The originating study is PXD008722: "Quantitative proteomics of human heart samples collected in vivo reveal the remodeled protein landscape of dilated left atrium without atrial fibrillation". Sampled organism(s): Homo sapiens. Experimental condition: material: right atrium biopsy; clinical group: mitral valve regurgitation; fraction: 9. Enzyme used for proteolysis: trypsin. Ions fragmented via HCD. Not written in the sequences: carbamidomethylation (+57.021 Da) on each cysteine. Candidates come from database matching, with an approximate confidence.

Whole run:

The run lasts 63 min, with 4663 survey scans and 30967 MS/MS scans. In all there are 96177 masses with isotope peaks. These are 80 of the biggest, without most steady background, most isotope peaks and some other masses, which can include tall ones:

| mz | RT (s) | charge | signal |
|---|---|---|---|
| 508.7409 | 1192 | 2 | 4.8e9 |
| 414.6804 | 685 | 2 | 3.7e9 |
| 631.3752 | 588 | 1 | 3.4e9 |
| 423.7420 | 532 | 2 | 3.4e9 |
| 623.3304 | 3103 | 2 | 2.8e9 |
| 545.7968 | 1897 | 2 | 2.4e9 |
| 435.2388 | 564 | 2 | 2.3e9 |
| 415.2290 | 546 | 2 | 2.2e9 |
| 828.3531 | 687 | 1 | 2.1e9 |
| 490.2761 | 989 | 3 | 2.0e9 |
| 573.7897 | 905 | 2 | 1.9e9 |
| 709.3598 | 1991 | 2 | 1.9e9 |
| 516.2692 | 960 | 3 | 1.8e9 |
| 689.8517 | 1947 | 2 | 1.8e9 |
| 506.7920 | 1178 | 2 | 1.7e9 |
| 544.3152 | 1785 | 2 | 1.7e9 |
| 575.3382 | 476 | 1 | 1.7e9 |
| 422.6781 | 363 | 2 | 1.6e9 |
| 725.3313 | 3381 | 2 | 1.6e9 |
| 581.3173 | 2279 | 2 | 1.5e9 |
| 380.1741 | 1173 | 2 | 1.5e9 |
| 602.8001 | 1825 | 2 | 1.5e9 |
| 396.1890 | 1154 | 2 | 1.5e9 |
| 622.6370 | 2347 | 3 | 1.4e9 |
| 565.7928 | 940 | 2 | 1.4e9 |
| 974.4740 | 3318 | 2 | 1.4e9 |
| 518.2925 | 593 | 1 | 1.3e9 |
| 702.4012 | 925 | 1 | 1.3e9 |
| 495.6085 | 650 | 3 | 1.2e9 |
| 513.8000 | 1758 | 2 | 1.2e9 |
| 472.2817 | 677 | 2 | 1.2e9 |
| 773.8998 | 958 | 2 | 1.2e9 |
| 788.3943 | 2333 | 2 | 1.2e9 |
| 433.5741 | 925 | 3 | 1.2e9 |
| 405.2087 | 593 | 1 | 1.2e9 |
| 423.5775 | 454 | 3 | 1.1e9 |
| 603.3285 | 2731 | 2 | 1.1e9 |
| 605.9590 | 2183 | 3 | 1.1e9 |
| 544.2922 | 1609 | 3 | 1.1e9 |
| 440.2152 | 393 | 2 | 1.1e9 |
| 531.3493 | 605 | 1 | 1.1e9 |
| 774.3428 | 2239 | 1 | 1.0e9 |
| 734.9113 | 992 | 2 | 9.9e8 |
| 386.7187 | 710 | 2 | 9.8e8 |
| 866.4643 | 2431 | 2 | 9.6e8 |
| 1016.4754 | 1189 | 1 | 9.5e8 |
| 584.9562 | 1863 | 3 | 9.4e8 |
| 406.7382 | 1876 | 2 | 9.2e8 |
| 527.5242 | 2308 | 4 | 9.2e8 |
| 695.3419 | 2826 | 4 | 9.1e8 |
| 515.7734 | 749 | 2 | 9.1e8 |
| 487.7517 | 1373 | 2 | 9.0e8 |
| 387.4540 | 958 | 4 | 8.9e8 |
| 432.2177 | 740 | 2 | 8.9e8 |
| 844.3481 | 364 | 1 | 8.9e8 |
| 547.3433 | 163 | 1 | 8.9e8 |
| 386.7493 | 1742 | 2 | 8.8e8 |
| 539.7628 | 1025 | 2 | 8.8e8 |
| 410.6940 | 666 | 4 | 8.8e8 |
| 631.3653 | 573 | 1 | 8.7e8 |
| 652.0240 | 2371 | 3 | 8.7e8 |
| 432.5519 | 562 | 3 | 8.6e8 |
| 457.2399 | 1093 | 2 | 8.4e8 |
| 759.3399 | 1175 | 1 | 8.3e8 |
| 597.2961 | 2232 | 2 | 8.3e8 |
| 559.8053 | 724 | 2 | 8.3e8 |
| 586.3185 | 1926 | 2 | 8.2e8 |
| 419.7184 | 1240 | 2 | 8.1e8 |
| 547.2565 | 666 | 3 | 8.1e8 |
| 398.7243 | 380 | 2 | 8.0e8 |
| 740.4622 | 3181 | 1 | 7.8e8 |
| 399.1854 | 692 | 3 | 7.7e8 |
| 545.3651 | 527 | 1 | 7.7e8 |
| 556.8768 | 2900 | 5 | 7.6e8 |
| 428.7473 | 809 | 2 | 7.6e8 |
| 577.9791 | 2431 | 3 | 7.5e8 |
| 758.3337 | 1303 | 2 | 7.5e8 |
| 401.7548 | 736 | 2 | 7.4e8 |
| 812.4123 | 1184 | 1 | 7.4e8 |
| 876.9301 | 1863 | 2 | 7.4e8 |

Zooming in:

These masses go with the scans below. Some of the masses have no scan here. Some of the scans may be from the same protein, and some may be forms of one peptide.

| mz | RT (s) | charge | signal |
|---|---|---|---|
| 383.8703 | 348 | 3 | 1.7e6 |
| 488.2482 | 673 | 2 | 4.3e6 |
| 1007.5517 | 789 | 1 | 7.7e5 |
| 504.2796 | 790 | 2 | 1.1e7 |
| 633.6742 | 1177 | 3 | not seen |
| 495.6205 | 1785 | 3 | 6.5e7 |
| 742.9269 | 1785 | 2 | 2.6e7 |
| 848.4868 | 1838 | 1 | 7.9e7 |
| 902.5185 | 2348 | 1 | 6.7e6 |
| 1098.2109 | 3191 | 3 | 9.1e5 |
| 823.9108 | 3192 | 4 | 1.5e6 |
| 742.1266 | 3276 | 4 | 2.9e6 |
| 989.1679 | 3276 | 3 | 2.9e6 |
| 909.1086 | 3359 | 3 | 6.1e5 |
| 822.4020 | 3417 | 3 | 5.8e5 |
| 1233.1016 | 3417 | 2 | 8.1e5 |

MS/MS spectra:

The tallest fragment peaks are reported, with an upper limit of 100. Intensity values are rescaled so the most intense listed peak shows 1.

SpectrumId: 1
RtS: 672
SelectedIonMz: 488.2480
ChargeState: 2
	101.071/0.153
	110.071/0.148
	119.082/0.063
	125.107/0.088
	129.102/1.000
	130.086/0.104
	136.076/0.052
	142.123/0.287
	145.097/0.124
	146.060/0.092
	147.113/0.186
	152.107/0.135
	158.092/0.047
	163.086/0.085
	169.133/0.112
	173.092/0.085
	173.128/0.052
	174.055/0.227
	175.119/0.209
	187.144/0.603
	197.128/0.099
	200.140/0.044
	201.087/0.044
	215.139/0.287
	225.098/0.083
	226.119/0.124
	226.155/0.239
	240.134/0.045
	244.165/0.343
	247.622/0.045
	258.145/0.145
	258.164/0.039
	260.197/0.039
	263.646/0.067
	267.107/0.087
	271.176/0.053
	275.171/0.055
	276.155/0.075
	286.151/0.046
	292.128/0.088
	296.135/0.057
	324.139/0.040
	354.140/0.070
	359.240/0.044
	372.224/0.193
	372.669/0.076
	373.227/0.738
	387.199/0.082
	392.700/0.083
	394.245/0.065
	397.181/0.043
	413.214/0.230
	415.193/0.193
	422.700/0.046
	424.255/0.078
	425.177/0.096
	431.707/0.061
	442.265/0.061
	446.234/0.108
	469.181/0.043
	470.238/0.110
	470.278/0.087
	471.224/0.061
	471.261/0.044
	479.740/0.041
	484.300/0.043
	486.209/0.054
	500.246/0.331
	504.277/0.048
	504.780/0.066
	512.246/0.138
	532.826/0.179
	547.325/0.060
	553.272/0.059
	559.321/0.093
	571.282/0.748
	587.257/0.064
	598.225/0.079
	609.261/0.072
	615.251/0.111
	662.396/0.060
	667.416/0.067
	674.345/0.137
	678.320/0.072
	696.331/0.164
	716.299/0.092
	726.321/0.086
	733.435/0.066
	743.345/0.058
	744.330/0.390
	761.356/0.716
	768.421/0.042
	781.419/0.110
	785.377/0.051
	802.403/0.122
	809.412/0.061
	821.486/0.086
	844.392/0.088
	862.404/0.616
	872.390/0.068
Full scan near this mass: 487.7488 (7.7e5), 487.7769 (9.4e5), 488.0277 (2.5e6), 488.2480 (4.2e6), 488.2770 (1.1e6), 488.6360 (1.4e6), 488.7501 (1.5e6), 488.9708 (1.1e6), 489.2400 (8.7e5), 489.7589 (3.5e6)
Peptide: LTW[Trp->Kynurenin]ASHEK, high, 90%
Source protein: Protein S100-A9 (S100A9, P06702)
Annotation: 110.071: immonium H, 129.102: y1-H2O, 130.086: y1-NH3, 147.113: y1, 187.144: a2, 197.128: b2-H2O, 215.139: b2, 258.145: y2-H2O, 276.155: y2, 296.135: int ASH, 354.140: int SHE, 372.669: y6-NH3(2+), 387.199: b3-H2O, 413.214: y3, 415.193: b7(2+), 422.700: y7-H2O(2+), 425.177: int ASHE, 431.707: y7(2+), 486.209: int W[Trp->Kynurenin]ASH, 500.246: y4, 553.272: y5-H2O, 571.282: y5, 743.345: y6-H2O, 744.330: y6-NH3, 761.356: y6, 844.392: y7-H2O, 862.404: y7

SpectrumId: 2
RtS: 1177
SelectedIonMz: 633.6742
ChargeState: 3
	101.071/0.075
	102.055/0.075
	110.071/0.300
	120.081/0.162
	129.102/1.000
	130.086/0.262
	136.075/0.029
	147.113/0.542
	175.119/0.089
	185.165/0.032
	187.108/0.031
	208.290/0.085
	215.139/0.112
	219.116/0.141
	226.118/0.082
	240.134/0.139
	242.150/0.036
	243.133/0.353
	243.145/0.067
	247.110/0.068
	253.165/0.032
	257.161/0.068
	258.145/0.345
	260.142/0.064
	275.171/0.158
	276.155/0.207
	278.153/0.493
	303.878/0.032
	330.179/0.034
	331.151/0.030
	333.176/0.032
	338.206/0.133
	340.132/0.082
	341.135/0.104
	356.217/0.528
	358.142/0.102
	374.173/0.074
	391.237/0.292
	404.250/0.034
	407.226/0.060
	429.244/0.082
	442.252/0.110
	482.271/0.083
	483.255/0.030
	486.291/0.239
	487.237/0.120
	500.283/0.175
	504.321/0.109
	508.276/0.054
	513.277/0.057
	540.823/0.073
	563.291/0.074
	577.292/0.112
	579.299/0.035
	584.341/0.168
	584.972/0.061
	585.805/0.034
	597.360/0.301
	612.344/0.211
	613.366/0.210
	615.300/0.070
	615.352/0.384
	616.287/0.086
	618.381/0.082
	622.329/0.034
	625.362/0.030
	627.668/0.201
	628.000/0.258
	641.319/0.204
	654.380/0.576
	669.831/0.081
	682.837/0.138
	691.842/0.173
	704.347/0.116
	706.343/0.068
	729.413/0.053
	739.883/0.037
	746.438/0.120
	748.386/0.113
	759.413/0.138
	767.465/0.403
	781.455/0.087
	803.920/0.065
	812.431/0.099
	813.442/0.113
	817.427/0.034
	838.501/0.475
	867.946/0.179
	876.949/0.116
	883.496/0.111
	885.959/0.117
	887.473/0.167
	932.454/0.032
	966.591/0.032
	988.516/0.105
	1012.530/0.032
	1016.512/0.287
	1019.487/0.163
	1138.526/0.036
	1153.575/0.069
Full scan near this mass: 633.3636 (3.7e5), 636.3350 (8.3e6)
Peptide: LRENVFQEHQTLKEK, very high, 99%
Source protein: Src substrate cortactin (CTTN, Q14247)
Annotation: 101.071: immonium Q, 102.055: immonium E, 110.071: immonium H, 120.081: immonium F, 129.102: y1-H2O, 130.086: y1-NH3, 147.113: y1, 253.165: b2-NH3, 258.145: y2-H2O, 276.155: y2, 404.250: y3, 442.252: y7(2+), 513.277: b4, 577.292: b9(2+), 612.344: b5, 618.381: y5, 627.668: p-H2O(3+), 628.000: p-NH3(3+), 641.319: b10(2+), 682.837: b11-H2O(2+), 691.842: b11(2+), 729.413: y6-NH3, 746.438: y6, 748.386: b12(2+), 759.413: b6, 803.920: b13-NH3(2+), 812.431: b13(2+), 867.946: b14-H2O(2+), 876.949: b14(2+), 883.496: y7, 887.473: b7, 988.516: a8, 1012.530: y8, 1016.512: b8, 1153.575: b9

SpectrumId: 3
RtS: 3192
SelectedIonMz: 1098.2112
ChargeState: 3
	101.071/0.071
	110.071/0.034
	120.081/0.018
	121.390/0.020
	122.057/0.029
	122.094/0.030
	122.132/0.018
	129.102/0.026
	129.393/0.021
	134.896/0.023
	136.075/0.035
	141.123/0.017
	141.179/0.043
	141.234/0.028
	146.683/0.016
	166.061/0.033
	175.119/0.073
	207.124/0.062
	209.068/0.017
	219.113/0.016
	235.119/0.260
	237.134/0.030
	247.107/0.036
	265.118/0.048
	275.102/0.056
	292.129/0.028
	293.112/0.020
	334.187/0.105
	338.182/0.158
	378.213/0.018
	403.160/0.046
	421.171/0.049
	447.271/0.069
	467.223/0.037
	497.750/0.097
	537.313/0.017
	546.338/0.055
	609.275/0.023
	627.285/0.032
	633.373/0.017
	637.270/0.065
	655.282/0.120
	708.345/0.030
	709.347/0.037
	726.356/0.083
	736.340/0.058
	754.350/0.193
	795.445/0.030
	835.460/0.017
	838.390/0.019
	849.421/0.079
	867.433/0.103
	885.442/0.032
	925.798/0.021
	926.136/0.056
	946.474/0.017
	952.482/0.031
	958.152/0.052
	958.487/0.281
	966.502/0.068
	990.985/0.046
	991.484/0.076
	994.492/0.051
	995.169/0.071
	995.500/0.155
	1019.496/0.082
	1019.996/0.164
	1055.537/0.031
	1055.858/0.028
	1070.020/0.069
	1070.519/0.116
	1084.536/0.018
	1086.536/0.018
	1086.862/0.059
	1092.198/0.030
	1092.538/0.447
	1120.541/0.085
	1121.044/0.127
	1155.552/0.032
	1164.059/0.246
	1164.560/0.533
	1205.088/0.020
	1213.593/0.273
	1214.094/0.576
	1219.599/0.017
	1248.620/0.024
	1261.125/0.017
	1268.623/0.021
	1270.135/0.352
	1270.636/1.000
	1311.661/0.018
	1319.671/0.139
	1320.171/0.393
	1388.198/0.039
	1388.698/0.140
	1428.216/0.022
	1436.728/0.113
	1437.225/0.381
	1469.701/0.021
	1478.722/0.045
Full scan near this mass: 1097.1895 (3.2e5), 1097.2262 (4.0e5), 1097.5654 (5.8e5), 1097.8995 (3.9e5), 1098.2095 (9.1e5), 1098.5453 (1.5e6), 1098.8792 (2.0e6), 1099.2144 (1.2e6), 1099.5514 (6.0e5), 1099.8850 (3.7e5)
Peptide: EYQPHVIVSTTGPNPFTTLTDRELEEYR, very high, 99%
Source protein: Alpha-adducin (ADD1, P35611)
Annotation: 101.071: immonium Q, 110.071: immonium H, 120.081: immonium F, 136.075: immonium Y, 175.119: y1, 265.118: a2, 275.102: b2-H2O, 293.112: b2, 334.187: int PHV, 338.182: y2, 403.160: b3-H2O, 421.171: b3, 447.271: int PHVI, 467.223: y3, 497.750: y7(2+), 546.338: int PHVIV, 627.285: a5, 633.373: int PHVIVS, 637.270: b5-H2O, 655.282: b5, 709.347: y5, 726.356: a6, 736.340: b6-H2O, 754.350: b6, 838.390: y6, 849.421: b7-H2O, 867.433: b7, 885.442: y14(2+), 958.152: y25(3+), 966.502: b8, 990.985: y16(2+), 991.484: y16(2+) M+1, 994.492: y7, 1019.496: y17(2+), 1019.996: y17(2+) M+1, 1070.020: y18(2+), 1070.519: y18(2+) M+1, 1092.198: p-H2O(3+), 1120.541: y19(2+), 1121.044: y19(2+) M+1, 1155.552: y20-NH3(2+), 1164.059: y20(2+), 1164.560: y20(2+) M+1, 1205.088: y21-NH3(2+), 1213.593: y21(2+), 1214.094: y21(2+) M+1, 1219.599: b22-NH3(2+), 1261.125: y22-H2O(2+), 1270.135: y22(2+), 1270.636: y22(2+) M+1, 1319.671: y23(2+), 1320.171: y23(2+) M+1, 1388.198: y24(2+), 1428.216: y25-NH3(2+), 1436.728: y25(2+), 1469.701: b26-NH3(2+)

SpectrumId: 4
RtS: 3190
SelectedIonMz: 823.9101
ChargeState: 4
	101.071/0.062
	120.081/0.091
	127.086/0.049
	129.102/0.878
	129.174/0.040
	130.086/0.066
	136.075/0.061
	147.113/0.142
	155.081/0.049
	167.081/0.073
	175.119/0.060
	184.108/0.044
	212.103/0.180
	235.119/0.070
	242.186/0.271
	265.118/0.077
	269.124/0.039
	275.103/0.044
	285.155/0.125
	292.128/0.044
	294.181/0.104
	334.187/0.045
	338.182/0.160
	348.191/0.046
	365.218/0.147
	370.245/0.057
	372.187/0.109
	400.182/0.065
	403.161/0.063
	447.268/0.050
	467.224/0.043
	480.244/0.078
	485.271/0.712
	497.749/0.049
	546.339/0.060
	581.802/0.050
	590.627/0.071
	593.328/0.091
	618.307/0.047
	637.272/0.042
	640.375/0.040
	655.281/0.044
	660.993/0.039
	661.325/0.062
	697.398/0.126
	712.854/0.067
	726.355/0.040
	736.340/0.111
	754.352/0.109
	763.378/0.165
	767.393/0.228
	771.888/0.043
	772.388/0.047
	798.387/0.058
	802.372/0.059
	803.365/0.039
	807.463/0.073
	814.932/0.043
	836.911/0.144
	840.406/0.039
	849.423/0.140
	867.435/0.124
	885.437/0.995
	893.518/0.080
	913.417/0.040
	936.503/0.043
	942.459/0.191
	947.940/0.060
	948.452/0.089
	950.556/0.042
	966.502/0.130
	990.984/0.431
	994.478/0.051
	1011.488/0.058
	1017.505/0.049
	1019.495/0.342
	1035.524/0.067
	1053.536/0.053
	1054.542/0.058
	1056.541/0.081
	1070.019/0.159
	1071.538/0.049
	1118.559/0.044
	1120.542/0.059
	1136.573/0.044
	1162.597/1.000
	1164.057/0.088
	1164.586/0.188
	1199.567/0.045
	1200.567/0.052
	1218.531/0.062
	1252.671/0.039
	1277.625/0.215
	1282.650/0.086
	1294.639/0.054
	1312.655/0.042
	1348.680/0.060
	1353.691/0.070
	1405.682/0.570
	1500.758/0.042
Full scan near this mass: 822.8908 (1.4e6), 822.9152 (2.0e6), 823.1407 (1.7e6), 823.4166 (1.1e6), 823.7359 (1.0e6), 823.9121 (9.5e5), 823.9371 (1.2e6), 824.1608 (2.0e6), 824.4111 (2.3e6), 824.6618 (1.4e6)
The same neutral mass as scan 3, at another charge and at about the same time. The peaks in common include that scan's y3, y7(2+), y14(2+), y16(2+), y17(2+), y18(2+), y19(2+) and y20(2+).
Peptide: EYQPHVIVSTTGPNPFTTLTDRELEEYR, very high, 99%
Source protein: Alpha-adducin (ADD1, P35611)
Annotation: 101.071: immonium Q, 120.081: immonium F, 136.075: immonium Y, 175.119: y1, 265.118: a2, 269.124: int GPN, 275.103: b2-H2O, 334.187: int PHV, 338.182: y2, 403.161: b3-H2O, 447.268: int PHVI, 467.224: y3, 497.749: y7(2+), 546.339: int PHVIV, 590.627: y14(3+), 637.272: b5-H2O, 655.281: b5, 660.993: y16(3+), 661.325: y16(3+) M+1, 712.854: y11(2+), 726.355: a6, 736.340: b6-H2O, 754.352: b6, 763.378: y12(2+), 836.911: y13(2+), 849.423: b7-H2O, 867.435: b7, 885.437: y14(2+), 942.459: y15(2+), 966.502: b8, 990.984: y16(2+), 1019.495: y17(2+), 1035.524: b9-H2O, 1053.536: b9, 1054.542: b9 M+1, 1070.019: y18(2+), 1120.542: y19(2+), 1136.573: b10-H2O, 1164.057: y20(2+), 1294.639: b12-H2O, 1312.655: b12, 1500.758: y26(2+)

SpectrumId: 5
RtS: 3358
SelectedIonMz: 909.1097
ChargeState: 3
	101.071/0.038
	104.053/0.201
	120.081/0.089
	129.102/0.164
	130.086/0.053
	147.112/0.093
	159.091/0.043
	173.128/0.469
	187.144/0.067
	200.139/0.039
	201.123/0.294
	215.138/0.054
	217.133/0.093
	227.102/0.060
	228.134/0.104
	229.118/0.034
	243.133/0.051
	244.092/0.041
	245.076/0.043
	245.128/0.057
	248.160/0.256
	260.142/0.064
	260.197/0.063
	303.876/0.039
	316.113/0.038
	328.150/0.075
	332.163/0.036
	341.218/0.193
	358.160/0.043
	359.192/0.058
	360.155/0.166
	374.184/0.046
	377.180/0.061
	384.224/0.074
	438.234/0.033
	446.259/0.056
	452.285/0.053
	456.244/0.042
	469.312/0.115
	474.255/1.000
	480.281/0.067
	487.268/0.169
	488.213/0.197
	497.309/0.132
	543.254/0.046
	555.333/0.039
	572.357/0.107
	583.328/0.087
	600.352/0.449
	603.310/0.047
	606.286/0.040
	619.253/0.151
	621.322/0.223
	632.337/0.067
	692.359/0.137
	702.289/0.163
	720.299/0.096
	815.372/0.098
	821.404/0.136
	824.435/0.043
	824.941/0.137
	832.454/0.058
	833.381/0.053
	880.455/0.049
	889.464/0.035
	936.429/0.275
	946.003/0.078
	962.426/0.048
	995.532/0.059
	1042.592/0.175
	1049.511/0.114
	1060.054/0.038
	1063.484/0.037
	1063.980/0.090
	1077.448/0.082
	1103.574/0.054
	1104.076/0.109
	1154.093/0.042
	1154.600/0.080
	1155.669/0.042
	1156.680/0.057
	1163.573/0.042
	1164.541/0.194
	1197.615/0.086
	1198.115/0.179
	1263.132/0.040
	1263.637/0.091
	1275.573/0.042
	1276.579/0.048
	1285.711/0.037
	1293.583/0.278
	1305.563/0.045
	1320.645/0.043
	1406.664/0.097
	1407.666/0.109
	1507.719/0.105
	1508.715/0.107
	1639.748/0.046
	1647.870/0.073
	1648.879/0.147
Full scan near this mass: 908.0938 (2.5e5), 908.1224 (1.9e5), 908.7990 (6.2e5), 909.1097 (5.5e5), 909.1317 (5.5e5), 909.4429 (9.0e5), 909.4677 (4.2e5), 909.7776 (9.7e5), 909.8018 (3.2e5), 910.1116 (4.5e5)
Peptide: MKNLIPFDQMTIEDLN[Deamidated]EAFPETK, very high, 99%
Source protein: ATP synthase peripheral stalk subunit d, mitochondrial (ATP5PD, O75947)
Annotation: 101.071: immonium Q, 104.053: immonium M, 120.081: immonium F, 129.102: y1-H2O, 130.086: y1-NH3, 147.112: y1, 187.144: int TI-CO, 200.139: int NL-CO, 215.138: int TI, 217.133: int PF-CO, 227.102: int PE, 228.134: int NL, 229.118: y4-NH3(2+), 243.133: int IE, 244.092: int DQ, 245.076: int ED, 245.128: int PF, 248.160: y2, 260.142: b2, 316.113: int N[Deamidated]EA, 328.150: int PET, 341.218: int NLI, 358.160: int IED, 359.192: y3-H2O, 360.155: int PFD, 374.184: b3, 456.244: y4-H2O, 469.312: int KNLI, 474.255: y4, 487.268: b4, 488.213: int PFDQ, 572.357: a5, 583.328: b5-NH3, 600.352: b5, 603.310: y5-H2O, 619.253: int PFDQM, 621.322: y5, 692.359: y6, 720.299: int PFDQMT, 821.404: y7, 936.429: y8, 1049.511: y9, 1063.484: y18(2+), 1063.980: y18(2+) M+1, 1164.541: y10, 1275.573: y11-H2O, 1276.579: y11-H2O M+1, 1293.583: y11, 1406.664: y12, 1407.666: y12 M+1, 1507.719: y13, 1508.715: y13 M+1

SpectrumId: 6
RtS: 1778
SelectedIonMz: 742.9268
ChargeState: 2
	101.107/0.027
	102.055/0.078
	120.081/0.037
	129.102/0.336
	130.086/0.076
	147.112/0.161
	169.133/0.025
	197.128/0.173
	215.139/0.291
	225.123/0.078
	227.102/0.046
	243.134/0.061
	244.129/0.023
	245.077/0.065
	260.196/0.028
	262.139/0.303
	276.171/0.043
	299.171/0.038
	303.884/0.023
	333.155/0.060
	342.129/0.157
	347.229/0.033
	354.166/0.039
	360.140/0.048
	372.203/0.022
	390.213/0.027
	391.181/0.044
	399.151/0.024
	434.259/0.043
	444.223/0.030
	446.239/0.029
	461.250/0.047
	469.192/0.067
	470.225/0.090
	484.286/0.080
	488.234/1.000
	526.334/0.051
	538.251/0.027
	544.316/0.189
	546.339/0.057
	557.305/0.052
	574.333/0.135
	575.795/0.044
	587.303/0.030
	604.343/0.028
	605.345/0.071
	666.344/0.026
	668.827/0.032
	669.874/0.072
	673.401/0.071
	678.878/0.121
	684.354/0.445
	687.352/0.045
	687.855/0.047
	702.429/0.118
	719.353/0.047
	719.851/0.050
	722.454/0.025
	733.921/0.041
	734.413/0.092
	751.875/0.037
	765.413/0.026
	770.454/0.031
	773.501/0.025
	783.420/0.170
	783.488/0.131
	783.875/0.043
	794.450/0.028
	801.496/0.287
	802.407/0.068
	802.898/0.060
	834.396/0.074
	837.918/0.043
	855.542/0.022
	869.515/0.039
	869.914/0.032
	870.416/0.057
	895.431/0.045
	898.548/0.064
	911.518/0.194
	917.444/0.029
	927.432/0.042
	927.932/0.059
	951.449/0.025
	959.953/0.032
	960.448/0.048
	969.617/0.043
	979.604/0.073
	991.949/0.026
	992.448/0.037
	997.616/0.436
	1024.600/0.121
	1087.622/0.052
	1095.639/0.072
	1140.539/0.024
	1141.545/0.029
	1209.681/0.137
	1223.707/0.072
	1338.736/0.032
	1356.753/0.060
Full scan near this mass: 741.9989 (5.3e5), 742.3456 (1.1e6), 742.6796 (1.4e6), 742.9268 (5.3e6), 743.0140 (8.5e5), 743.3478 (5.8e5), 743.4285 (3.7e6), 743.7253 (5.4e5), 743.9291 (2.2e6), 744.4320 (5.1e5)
Peptide: KFNALKVPVPEDK, very high, 99%
Source protein: ATP synthase peripheral stalk subunit d, mitochondrial (ATP5PD, O75947)
Annotation: 101.107: a1, 102.055: immonium E, 120.081: immonium F, 129.102: y1-H2O, 130.086: y1-NH3, 147.112: y1, 169.133: int VP-CO, 197.128: int VP, 227.102: int PE, 244.129: y2-H2O, 245.077: int ED, 262.139: y2, 276.171: b2, 299.171: int NAL, 333.155: int FNA, 342.129: int PED, 372.203: b3-H2O, 390.213: b3, 391.181: y3, 444.223: b4-NH3, 446.239: int FNAL, 461.250: b4, 470.225: y4-H2O, 488.234: y4, 538.251: int PVPED, 546.339: a5, 557.305: b5-NH3, 574.333: b5, 587.303: y5, 605.345: y11(2+), 666.344: y6-H2O, 669.874: b12(2+), 678.878: y12(2+), 684.354: y6, 702.429: b6, 733.921: p-H2O(2+), 734.413: p-NH3(2+), 765.413: y7-H2O, 773.501: a7, 783.420: y7, 783.488: b7-H2O, 801.496: b7, 898.548: b8, 911.518: y8, 969.617: a9, 979.604: b9-H2O, 997.616: b9, 1024.600: y9, 1095.639: y10, 1209.681: y11, 1223.707: b11, 1338.736: b12, 1356.753: y12

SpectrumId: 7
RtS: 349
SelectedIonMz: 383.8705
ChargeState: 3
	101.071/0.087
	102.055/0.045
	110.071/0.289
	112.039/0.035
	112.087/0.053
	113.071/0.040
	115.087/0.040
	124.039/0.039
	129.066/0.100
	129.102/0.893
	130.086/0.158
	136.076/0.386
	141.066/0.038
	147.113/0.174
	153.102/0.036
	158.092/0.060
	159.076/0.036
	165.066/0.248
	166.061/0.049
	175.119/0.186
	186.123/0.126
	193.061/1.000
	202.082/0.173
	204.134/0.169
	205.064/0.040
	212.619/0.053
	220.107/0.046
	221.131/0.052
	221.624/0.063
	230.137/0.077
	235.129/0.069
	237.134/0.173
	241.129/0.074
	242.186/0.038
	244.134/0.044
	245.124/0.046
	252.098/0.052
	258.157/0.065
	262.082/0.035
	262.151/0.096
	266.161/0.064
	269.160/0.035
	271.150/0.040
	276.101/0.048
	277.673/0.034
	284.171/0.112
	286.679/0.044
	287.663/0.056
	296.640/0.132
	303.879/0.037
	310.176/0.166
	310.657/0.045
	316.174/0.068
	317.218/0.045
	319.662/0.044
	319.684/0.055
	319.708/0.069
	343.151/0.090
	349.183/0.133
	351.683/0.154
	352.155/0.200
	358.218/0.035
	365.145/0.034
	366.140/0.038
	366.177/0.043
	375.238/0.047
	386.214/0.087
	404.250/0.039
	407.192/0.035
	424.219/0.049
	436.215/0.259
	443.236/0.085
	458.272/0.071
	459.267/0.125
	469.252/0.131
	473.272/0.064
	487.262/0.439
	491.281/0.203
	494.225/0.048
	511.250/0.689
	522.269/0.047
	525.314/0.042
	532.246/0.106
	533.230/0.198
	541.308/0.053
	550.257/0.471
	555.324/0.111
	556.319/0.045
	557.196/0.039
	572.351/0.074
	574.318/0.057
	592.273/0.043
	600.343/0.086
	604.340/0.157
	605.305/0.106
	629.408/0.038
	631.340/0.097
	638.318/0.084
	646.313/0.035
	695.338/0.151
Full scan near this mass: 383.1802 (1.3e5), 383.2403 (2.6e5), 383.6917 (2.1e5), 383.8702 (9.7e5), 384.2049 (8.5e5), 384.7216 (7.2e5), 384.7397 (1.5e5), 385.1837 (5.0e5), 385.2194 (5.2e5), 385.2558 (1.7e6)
Peptide: TRQTLNSSSR, very high, 99%
Source protein: Isoform 1 of Rho guanine nucleotide exchange factor 7 (ARHGEF7, Q14155-1) (or a close relative)
Annotation: 101.071: immonium Q, 112.087: immonium R-NH3, 158.092: y1-NH3, 175.119: y1, 235.129: b4-H2O(2+), 241.129: b2-NH3, 244.134: b4(2+), 245.124: y2-NH3, 258.157: b2, 262.151: y2, 349.183: y3, 358.218: a3, 386.214: b3, 436.215: y4, 459.267: a4, 469.252: b4-H2O, 487.262: b4, 532.246: y5-H2O, 533.230: y5-NH3, 550.257: y5, 572.351: a5, 600.343: b5, 646.313: y6-NH3

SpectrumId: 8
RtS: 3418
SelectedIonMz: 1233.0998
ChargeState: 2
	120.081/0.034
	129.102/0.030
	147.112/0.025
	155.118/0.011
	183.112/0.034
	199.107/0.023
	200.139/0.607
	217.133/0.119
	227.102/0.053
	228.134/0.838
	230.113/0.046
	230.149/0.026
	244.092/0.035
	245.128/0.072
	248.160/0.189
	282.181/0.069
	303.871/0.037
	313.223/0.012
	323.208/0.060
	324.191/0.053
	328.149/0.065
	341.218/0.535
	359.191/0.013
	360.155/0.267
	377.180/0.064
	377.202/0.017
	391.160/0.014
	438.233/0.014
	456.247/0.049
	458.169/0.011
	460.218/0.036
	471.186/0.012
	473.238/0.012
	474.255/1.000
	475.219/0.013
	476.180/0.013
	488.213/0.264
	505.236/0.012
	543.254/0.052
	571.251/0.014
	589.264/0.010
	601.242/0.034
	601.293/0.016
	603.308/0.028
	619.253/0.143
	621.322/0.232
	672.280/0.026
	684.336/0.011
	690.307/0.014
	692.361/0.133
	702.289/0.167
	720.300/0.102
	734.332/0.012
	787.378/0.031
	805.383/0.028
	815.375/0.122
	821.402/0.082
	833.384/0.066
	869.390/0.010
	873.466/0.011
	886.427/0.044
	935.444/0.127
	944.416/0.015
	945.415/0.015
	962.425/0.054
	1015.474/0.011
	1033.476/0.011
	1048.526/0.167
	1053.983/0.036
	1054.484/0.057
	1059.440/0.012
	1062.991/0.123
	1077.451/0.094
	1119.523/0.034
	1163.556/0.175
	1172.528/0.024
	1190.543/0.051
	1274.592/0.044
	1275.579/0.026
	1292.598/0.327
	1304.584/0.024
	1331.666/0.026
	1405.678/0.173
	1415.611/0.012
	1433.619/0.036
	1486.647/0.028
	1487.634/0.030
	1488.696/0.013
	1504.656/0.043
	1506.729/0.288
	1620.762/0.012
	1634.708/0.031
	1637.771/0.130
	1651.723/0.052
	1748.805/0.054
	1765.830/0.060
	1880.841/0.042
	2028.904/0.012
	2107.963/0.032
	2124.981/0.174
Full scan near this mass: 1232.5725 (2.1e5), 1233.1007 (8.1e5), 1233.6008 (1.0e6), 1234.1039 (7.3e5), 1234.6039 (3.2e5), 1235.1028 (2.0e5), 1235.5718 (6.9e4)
Relative to scan 5, this peptide measures about 260.12 Da lighter. The peaks in common include that scan's y1, y2, y4, y5, y6 and y7.
Peptide: NLIPFDQMTIEDLNEAFPETK, very high, 99%
Source protein: ATP synthase peripheral stalk subunit d, mitochondrial (ATP5PD, O75947)
Annotation: 120.081: immonium F, 129.102: y1-H2O, 147.112: y1, 199.107: int PE-CO, 200.139: a2, 217.133: int PF-CO, 227.102: int PE, 228.134: b2, 230.149: y2-H2O, 244.092: int DQ, 245.128: int PF, 248.160: y2, 313.223: a3, 323.208: b3-H2O, 324.191: b3-NH3, 328.149: int PET, 341.218: b3, 359.191: y3-H2O, 360.155: int PFD, 377.202: y3, 391.160: int FDQ, 456.247: y4-H2O, 473.238: int IPFD, 474.255: y4, 475.219: int MTIE, 476.180: int DQMT, 488.213: int PFDQ, 603.308: y5-H2O, 619.253: int PFDQM, 621.322: y5, 692.361: y6, 720.300: int PFDQMT, 821.402: y7, 935.444: y8, 1048.526: y9, 1053.983: y18-H2O(2+), 1054.484: y18-NH3(2+), 1062.991: y18(2+), 1163.556: y10, 1274.592: y11-H2O, 1275.579: y11-NH3, 1292.598: y11, 1405.678: y12, 1506.729: y13, 1637.771: y14, 1748.805: y15-NH3, 1765.830: y15, 1880.841: y16, 2107.963: y18-NH3, 2124.981: y18

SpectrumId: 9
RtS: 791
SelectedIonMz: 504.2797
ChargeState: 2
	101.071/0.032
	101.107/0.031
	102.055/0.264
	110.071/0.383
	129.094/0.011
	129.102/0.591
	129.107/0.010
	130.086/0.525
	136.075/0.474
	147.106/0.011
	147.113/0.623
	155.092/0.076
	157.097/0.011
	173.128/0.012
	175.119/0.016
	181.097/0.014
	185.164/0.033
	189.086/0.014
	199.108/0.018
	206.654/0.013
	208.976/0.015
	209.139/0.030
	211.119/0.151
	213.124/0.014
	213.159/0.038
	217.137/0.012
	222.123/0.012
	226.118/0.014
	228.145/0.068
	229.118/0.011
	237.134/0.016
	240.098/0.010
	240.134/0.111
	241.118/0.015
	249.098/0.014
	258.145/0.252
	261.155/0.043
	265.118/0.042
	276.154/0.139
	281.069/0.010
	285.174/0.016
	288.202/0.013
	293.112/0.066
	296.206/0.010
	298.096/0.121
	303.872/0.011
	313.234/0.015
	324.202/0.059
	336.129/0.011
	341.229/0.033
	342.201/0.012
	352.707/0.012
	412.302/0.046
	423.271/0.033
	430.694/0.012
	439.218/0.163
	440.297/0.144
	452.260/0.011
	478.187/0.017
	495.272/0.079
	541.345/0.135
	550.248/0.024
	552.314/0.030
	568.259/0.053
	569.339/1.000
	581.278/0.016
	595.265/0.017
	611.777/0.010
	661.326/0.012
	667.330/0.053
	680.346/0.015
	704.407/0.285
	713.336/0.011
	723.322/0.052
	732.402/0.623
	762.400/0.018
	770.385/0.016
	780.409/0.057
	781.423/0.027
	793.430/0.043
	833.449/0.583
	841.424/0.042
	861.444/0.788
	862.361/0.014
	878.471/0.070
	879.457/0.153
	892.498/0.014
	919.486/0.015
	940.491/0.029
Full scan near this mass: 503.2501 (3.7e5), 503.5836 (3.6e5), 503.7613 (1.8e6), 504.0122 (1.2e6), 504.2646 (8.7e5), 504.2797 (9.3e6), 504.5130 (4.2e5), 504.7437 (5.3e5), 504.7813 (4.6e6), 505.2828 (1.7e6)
Peptide: ARIVEYEK, very high, 99%
Source protein: ATP synthase peripheral stalk subunit d, mitochondrial (ATP5PD, O75947)
Annotation: 101.107: immonium K, 102.055: immonium E, 129.102: y1-H2O, 130.086: y1-NH3, 136.075: immonium Y, 147.113: y1, 185.164: int IV-CO, 211.119: b2-NH3, 213.159: int IV, 228.145: b2, 229.118: int VE, 258.145: y2-H2O, 265.118: int EY-CO, 276.154: y2, 285.174: b5(2+), 293.112: int EY, 313.234: a3, 324.202: b3-NH3, 341.229: b3, 342.201: int IVE, 412.302: a4, 423.271: b4-NH3, 439.218: y3, 440.297: b4, 495.272: p-H2O(2+), 541.345: a5, 550.248: y4-H2O, 552.314: b5-NH3, 568.259: y4, 569.339: b5, 667.330: y5, 704.407: a6, 732.402: b6, 762.400: y6-H2O, 780.409: y6, 833.449: a7, 861.444: b7, 919.486: y7-NH3
Further peaks fit a co-eluting peptide: HCPTVQHVLVAHRTDNK (4+), giving 261.155: y2, 298.096: b2, 595.265: b5, 723.322: b6, 770.385: y6, 841.424: y7, 940.491: y8

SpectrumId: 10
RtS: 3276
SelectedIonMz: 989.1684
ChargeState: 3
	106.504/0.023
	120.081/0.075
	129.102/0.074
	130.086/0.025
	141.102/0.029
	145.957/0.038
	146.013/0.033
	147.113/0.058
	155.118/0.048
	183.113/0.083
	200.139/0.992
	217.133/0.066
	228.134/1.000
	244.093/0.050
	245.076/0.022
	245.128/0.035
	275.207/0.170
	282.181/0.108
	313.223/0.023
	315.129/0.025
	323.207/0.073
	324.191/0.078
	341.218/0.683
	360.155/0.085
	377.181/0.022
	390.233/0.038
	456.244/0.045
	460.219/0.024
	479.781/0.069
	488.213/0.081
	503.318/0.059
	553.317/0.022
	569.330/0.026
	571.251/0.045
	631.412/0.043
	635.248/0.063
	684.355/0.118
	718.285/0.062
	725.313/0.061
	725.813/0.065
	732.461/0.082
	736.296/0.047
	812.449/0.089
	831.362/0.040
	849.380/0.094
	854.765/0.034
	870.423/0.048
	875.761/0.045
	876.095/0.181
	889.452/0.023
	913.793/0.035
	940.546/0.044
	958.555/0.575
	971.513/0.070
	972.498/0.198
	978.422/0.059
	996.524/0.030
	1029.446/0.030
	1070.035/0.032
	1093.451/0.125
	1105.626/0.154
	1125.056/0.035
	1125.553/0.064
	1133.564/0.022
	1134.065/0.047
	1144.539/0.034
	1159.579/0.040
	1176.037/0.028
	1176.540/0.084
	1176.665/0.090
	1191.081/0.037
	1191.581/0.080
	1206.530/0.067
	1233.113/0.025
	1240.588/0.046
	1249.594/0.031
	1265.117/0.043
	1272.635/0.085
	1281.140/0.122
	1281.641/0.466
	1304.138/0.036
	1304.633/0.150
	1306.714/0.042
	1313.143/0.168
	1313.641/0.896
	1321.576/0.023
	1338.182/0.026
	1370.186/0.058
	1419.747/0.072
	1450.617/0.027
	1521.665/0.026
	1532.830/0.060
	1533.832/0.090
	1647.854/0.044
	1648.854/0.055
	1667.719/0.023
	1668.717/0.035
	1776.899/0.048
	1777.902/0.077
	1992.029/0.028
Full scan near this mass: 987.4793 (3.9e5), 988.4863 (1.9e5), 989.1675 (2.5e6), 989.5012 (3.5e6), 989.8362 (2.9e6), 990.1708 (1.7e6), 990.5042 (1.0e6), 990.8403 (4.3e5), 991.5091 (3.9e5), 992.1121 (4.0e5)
Against scan 8, this peptide measures about 500.30 Da heavier. The peaks in common include scan 8's b2, b3 and y1. Moved by the same mass, divided by the ion's charge: scan 8's y18(2+) to 1313.143 (y22(2+) here).
Peptide: NLIPFDQM[Oxidation]TIEDLNEAFPETKLDKK, very high, 99%
Source protein: ATP synthase peripheral stalk subunit d, mitochondrial (ATP5PD, O75947)
Annotation: 120.081: immonium F, 129.102: y1-H2O, 130.086: y1-NH3, 147.113: y1, 200.139: a2, 217.133: int PF-CO, 228.134: b2, 244.093: int DQ, 245.076: int ED, 245.128: int PF, 275.207: y2, 313.223: a3, 315.129: int NEA, 323.207: b3-H2O, 324.191: b3-NH3, 341.218: b3, 360.155: int PFD, 390.233: y3, 456.244: int PETK, 479.781: y8(2+), 488.213: int PFDQ, 503.318: y4, 553.317: y9(2+), 569.330: int PETKL, 631.412: y5, 635.248: int PFDQM[Oxidation], 684.355: int PETKLD, 732.461: y6, 736.296: int PFDQM[Oxidation]T, 875.761: y22(3+), 940.546: y8-H2O, 958.555: y8, 1105.626: y9, 1125.056: y19-NH3(2+), 1125.553: y19-NH3(2+) M+1, 1133.564: y19(2+), 1134.065: y19(2+) M+1, 1176.665: y10, 1191.081: y20(2+), 1191.581: y20(2+) M+1, 1281.140: y22-CH4SO(2+), 1304.138: y22-H2O(2+), 1304.633: y22-NH3(2+), 1313.143: y22(2+), 1419.747: y12, 1532.830: y13, 1533.832: y13 M+1, 1647.854: y14, 1648.854: y14 M+1, 1776.899: y15, 1777.902: y15 M+1

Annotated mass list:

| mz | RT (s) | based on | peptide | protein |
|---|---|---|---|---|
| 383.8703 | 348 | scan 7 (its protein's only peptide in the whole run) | TRQTLNSSSR | ARHGEF7 (or a close relative) (rests on one peptide) |
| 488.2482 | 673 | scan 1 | LTW[Trp->Kynurenin]ASHEK | S100A9 |
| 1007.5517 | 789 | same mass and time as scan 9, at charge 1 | ARIVEYEK | ATP5PD |
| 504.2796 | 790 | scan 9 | ARIVEYEK | ATP5PD |
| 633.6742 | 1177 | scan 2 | LRENVFQEHQTLKEK | CTTN |
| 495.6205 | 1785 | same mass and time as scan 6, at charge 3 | KFNALKVPVPEDK | ATP5PD |
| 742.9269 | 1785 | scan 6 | KFNALKVPVPEDK | ATP5PD |
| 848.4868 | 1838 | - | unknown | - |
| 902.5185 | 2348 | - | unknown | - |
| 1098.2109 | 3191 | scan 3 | EYQPHVIVSTTGPNPFTTLTDRELEEYR | ADD1 |
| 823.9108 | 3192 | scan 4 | EYQPHVIVSTTGPNPFTTLTDRELEEYR | ADD1 |
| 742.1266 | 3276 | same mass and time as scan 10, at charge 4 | NLIPFDQM[Oxidation]TIEDLNEAFPETKLDKK | ATP5PD |
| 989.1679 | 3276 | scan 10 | NLIPFDQM[Oxidation]TIEDLNEAFPETKLDKK | ATP5PD |
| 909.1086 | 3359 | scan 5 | MKNLIPFDQMTIEDLN[Deamidated]EAFPETK | ATP5PD |
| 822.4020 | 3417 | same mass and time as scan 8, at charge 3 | NLIPFDQMTIEDLNEAFPETK | ATP5PD |
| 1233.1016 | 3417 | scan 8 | NLIPFDQMTIEDLNEAFPETK | ATP5PD |

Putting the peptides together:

- Scans 5, 6, 8, 9 and 10: 5 peptides of ATP synthase peripheral stalk subunit d, mitochondrial (ATP5PD, O75947). These scans cover residues 73-85, 110-117 and 122-148 of its 161 residues.